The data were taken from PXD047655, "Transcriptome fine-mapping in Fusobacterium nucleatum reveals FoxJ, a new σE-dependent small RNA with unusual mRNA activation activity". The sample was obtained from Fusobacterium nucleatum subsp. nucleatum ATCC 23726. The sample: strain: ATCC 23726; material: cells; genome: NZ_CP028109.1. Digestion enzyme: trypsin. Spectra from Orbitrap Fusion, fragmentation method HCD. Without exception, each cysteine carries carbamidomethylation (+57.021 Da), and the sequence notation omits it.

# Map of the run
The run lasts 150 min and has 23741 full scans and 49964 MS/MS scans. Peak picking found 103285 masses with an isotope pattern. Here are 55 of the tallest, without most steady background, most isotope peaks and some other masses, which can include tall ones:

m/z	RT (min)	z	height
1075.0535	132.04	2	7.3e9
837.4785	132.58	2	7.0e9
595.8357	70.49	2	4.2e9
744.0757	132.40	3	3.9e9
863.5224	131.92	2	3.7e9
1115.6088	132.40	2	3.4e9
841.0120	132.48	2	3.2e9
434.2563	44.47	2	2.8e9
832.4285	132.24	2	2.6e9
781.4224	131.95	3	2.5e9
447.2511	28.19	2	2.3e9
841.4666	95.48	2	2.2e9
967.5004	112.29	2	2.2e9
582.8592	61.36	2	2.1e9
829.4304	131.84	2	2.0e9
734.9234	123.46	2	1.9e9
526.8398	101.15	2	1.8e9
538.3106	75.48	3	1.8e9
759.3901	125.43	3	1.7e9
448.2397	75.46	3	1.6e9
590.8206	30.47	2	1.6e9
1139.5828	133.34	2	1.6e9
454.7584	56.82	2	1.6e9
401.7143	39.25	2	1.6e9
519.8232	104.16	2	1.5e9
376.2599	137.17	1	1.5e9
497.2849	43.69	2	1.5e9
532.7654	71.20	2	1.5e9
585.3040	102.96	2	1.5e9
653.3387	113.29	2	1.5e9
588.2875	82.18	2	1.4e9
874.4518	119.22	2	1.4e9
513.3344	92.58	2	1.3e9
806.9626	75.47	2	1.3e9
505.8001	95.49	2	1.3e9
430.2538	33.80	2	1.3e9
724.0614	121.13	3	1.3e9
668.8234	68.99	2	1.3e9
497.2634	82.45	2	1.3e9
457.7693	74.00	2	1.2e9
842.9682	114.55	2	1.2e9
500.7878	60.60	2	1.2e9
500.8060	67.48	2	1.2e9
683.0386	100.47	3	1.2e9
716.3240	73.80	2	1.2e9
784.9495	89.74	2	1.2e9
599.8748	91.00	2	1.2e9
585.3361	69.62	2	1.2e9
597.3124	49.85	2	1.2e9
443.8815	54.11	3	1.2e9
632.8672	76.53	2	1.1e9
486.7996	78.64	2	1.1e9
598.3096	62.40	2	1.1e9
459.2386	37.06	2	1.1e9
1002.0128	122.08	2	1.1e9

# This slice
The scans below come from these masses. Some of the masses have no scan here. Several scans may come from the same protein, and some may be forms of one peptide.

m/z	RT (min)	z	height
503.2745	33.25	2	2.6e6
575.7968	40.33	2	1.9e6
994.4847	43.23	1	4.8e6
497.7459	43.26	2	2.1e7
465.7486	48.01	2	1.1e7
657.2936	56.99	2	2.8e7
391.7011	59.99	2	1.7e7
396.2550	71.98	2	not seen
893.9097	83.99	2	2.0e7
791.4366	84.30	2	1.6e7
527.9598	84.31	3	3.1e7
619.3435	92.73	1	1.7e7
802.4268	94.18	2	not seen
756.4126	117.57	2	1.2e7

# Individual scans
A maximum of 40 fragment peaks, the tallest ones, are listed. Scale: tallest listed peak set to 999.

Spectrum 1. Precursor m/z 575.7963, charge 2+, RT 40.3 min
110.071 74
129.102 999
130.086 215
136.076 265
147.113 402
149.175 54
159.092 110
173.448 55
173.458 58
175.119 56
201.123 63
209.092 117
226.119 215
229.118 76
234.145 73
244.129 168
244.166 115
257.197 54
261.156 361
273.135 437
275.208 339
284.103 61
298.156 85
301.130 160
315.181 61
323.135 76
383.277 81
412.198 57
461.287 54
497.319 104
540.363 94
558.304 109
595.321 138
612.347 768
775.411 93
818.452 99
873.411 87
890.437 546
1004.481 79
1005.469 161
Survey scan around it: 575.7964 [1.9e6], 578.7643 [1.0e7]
Candidate sequences:
1. RLLNDYDNK | 99%
Protein: Transcription termination factor Rho (rho, Q8RG42)
Fragment assignments: y1-H2O (129.102) | y1-NH3 (130.086) | imm Y (136.076) | y1 (147.113) | y2-NH3 (244.129) | y2 (261.156) | b3 (383.277) | b4 (497.319) | b5-NH3 (595.321) | b5 (612.347) | b6 (775.411) | b7-NH3 (873.411) | b7 (890.437) | b8 (1004.481)

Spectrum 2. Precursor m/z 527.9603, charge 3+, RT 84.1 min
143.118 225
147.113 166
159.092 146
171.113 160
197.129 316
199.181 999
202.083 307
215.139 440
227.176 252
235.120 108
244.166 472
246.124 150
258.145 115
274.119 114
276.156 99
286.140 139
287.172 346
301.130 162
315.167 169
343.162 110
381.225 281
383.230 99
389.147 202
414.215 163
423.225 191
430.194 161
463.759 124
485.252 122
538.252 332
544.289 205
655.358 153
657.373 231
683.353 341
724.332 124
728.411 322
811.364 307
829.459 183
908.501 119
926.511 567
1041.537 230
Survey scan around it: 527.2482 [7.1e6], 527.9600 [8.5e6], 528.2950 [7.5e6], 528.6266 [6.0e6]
Candidate sequences:
1. LLSGGIDPTALYHPK | 99%
Protein: Transcription termination factor Rho (rho, Q8RG42)
Fragment assignments: GI-CO internal (143.118) | y1 (147.113) | GI internal (171.113) | a2 (199.181) | SGG internal (202.083) | b2 (227.176) | HP internal (235.120) | y2 (244.166) | LSG internal (258.145) | GID internal (286.140) | YH internal (301.130) | LSGG internal (315.167) | GGID internal (343.162) | y3 (381.225) | PTAL internal (383.230) | LYH internal (414.215) | y8^2 (463.759) | ALYH internal (485.252) | y4 (544.289) | y5 (657.373) | PTALYH internal (683.353) | y6 (728.411) | y7 (829.459) | y8-H2O (908.501) | y8 (926.511) | y9 (1041.537)

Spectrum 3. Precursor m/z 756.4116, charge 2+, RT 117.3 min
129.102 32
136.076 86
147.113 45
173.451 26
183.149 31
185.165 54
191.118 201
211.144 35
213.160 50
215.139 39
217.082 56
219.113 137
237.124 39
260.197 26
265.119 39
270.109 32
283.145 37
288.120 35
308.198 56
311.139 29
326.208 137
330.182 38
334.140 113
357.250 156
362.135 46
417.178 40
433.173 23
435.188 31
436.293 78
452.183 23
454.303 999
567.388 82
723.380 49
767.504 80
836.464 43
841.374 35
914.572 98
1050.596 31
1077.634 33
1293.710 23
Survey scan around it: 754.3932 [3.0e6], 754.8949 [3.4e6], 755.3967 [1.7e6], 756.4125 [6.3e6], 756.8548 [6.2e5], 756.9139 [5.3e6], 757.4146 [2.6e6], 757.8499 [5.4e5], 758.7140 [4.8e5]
Candidate sequences:
1. FADTYFSILPPLK | 99%
Protein: Ribosome-binding factor A (rbfA, Q8RHJ7)
Fragment assignments: y1-H2O (129.102) | imm Y (136.076) | y1 (147.113) | LP-CO internal (183.149) | a2 (191.118) | LP internal (211.144) | DT internal (217.082) | b2 (219.113) | TY-CO internal (237.124) | y2 (260.197) | TY internal (265.119) | ADT-H2O internal (270.109) | YF-CO internal (283.145) | ADT internal (288.120) | LPP internal (308.198) | YF internal (311.139) | b3 (334.140) | y3 (357.250) | b4-H2O (417.178) | b4 (435.188) | y4-H2O (436.293) | y4 (454.303) | y5 (567.388) | y7 (767.504) | y8 (914.572) | y9 (1077.634) | y11 (1293.710)

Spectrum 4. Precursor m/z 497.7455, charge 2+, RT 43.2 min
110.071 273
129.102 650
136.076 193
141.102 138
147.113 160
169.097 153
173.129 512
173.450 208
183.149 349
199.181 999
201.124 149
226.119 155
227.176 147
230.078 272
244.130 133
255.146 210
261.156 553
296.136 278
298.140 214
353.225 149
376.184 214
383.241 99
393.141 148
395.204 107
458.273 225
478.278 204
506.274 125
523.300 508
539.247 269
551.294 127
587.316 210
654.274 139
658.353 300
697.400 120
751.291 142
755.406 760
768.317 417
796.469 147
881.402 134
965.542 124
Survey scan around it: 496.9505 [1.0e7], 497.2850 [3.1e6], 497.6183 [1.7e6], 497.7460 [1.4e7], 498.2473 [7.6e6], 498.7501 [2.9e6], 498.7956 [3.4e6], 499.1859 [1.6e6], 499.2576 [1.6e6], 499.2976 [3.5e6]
Against scan 1, the neutral mass is about 156.10 Da lighter. The peaks in common include scan 1's y1 and y2. Shifted by that mass: scan 1's b3 to 227.176 (b2 here).
Candidate sequences:
1. LLNDYDNK | 99%
Protein: Transcription termination factor Rho (rho, Q8RG42)
Fragment assignments: y1-H2O (129.102) | imm Y (136.076) | y1 (147.113) | a2 (199.181) | b2 (227.176) | y2-NH3 (244.130) | y2 (261.156) | y3 (376.184) | NDY internal (393.141) | y4 (539.247) | y5 (654.274) | y6-NH3 (751.291) | y6 (768.317) | y7 (881.402)
Probable co-eluting peptide: KVTGHPIPAEVSPR, 3+, precursor 496.62. Ions: y4 (458.273) | b5 (523.300) | y5 (587.316) | y6 (658.353) | y7 (755.406) | y9 (965.542)

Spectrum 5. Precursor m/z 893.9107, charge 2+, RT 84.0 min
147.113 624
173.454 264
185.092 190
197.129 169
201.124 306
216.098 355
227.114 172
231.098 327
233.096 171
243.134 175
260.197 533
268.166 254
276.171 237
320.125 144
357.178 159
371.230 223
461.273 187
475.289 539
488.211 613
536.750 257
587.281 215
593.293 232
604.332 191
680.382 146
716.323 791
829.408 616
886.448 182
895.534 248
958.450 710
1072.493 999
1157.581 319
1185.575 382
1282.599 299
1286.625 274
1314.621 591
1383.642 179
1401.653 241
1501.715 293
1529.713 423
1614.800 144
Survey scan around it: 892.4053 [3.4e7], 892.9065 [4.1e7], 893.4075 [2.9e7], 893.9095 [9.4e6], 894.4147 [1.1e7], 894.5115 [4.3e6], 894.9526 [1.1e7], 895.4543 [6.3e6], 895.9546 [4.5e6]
Candidate sequences: unidentified

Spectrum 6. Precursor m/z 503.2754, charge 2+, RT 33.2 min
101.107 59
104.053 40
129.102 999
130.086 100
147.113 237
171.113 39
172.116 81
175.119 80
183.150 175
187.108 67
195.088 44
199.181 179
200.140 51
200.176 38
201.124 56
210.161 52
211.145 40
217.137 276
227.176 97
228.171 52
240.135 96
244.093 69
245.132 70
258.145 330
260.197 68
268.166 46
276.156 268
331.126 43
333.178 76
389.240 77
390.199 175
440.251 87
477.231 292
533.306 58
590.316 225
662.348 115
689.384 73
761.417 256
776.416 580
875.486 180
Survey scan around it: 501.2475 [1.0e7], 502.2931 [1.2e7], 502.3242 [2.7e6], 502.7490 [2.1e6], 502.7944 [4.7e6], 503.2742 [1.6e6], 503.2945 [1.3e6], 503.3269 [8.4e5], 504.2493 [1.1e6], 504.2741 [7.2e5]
Candidate sequences:
1. MIVEETKR | 98%
Protein: arsenite-transporting ATPase (HMPREF0397_1651, D5REL6)
Fragment assignments: imm K (101.107) | imm M (104.053) | y1 (175.119) | a2 (217.137) | b2 (245.132) | y4 (533.306) | y5 (662.348) | y6 (761.417)

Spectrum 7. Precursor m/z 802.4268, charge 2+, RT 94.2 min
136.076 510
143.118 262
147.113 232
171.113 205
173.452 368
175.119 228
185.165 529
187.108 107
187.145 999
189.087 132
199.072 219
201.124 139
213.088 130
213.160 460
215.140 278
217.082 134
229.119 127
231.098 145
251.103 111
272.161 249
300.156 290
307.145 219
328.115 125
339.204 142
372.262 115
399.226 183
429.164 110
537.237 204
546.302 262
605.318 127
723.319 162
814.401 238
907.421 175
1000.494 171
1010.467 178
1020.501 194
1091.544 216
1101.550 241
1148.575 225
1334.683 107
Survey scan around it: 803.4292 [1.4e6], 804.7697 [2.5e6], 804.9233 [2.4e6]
Candidate sequences:
1. GLVSVTEVDVTEDLK | 90%
Protein: Ribosome-binding factor A (rbfA, Q8RHJ7)
Fragment assignments: a2 (143.118) | y1 (147.113) | b2 (171.113) | b4-H2O (339.204) | y5 (605.318) | y10 (1148.575) | y12 (1334.683)

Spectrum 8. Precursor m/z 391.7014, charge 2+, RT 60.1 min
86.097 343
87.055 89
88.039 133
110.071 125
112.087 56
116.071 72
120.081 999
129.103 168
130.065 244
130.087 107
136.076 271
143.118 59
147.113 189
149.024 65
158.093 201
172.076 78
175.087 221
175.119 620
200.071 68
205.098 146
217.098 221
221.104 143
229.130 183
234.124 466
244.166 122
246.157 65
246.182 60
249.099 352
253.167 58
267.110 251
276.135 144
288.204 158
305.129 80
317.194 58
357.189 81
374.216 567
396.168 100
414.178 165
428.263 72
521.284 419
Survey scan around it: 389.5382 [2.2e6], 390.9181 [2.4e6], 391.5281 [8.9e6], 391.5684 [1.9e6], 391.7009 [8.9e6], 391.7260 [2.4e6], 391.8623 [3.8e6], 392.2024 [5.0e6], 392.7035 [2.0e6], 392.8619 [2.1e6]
Candidate sequences:
1. NFFGAAR | 99%
Protein: Transcription termination factor Rho (rho, Q8RG42)
Fragment assignments: a1 (87.055) | imm R-NH3 (112.087) | imm F (120.081) | y1-NH3 (158.093) | y1 (175.119) | FG internal (205.098) | y2-NH3 (229.130) | a2 (234.124) | y2 (246.157) | FGA internal (276.135) | y3 (317.194) | y4-NH3 (357.189) | y4 (374.216) | y5 (521.284)

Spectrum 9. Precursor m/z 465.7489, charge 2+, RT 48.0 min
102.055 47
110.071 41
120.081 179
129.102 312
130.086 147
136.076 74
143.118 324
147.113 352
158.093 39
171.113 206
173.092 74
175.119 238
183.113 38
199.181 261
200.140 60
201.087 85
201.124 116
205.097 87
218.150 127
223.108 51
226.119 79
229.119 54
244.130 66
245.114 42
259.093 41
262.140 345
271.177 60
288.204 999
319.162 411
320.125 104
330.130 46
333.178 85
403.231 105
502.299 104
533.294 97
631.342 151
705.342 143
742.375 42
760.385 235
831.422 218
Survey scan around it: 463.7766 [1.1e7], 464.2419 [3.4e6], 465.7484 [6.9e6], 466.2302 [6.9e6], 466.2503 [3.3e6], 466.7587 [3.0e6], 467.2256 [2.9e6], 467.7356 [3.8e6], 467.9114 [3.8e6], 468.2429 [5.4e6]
Candidate sequences:
1. VAEEVDIR | 99%
Protein: Ribosome-binding factor A (rbfA, Q8RHJ7)
Fragment assignments: imm E (102.055) | a2 (143.118) | y1-NH3 (158.093) | b2 (171.113) | AE-CO internal (173.092) | y1 (175.119) | AE internal (201.087) | EV-CO internal (201.124) | EV internal (229.119) | EE internal (259.093) | y2-NH3 (271.177) | y2 (288.204) | AEE internal (330.130) | y3 (403.231) | y4 (502.299) | y5 (631.342) | y6-H2O (742.375) | y6 (760.385) | y7 (831.422)

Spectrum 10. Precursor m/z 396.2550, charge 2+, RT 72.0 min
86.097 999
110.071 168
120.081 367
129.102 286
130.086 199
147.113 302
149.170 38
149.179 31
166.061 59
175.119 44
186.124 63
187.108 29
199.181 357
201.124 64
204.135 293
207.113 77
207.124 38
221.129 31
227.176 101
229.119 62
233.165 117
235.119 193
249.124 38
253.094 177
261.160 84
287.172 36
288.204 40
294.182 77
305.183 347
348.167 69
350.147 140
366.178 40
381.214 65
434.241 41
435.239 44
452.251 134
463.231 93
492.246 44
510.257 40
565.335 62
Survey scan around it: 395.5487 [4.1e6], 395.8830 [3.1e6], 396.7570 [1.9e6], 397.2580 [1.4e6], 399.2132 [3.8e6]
Candidate sequences:
1. IIIFTGK | 95%
Protein: arsenite-transporting ATPase (HMPREF0397_1651, D5REL6)
Fragment assignments: imm L/I (86.097) | imm F (120.081) | y1-H2O (129.102) | y1-NH3 (130.086) | y1 (147.113) | y2-H2O (186.124) | y2-NH3 (187.108) | a2 (199.181) | y2 (204.135) | FT-CO internal (221.129) | b2 (227.176) | IF-CO internal (233.165) | FT internal (249.124) | IF internal (261.160) | y3-H2O (287.172) | y3 (305.183) | y4-H2O (434.241) | y4 (452.251) | y5 (565.335)

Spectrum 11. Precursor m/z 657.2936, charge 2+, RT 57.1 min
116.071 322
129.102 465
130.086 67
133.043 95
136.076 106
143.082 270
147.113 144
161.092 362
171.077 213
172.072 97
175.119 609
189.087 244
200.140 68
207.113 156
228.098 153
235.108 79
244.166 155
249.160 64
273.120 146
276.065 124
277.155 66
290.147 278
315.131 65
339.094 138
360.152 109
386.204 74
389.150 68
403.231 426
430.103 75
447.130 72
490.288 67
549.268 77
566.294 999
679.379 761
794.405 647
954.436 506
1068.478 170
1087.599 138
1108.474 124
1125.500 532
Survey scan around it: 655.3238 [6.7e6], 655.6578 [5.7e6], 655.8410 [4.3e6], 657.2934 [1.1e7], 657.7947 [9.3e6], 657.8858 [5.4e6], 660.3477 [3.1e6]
Candidate sequences:
1. STGNCDIYLDR | 99%
Protein: Transcription termination factor Rho (rho, Q8RG42)
Fragment assignments: imm C(cam) (133.043) | imm Y (136.076) | a2 (161.092) | b2-H2O (171.077) | GN internal (172.072) | y1 (175.119) | b2 (189.087) | b3-H2O (228.098) | IY-CO internal (249.160) | y2-NH3 (273.120) | CD internal (276.065) | IY internal (277.155) | y2 (290.147) | b4 (360.152) | y3-NH3 (386.204) | CDI internal (389.150) | y3 (403.231) | GNCD internal (447.130) | y4-NH3 (549.268) | y4 (566.294) | y5 (679.379) | y6 (794.405) | y7 (954.436) | y8 (1068.478) | y9-NH3 (1108.474) | y9 (1125.500)

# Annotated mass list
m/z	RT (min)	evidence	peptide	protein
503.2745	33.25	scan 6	MIVEETKR	arsenite-transporting ATPase (D5REL6)
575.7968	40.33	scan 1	RLLNDYDNK	rho
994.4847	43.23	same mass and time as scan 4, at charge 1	LLNDYDNK	rho
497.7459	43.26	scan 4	LLNDYDNK	rho
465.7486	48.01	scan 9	VAEEVDIR	rbfA
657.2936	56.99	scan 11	STGNCDIYLDR	rho
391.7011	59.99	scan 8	NFFGAAR	rho
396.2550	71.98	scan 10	IIIFTGK	arsenite-transporting ATPase (D5REL6)
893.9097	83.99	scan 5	unassigned	-
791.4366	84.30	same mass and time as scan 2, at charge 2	LLSGGIDPTALYHPK	rho
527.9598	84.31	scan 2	LLSGGIDPTALYHPK	rho
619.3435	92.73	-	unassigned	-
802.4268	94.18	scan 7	GLVSVTEVDVTEDLK	rbfA
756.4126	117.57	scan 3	FADTYFSILPPLK	rbfA

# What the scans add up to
- Scans 1, 2, 4, 8 and 11: 5 peptides of Transcription termination factor Rho (rho, Q8RG42). These scans cover residues 274-295, 327-337 and 375-383 of its 413 residues.
- Scans 3, 7 and 9: 3 peptides of Ribosome-binding factor A (rbfA, Q8RHJ7). These scans cover residues 32-59 and 85-92 of its 120 residues.
- Scans 6 and 10: 2 peptides of arsenite-transporting ATPase (HMPREF0397_1651, D5REL6). These scans cover residues 4-10 and 219-226 of its 396 residues.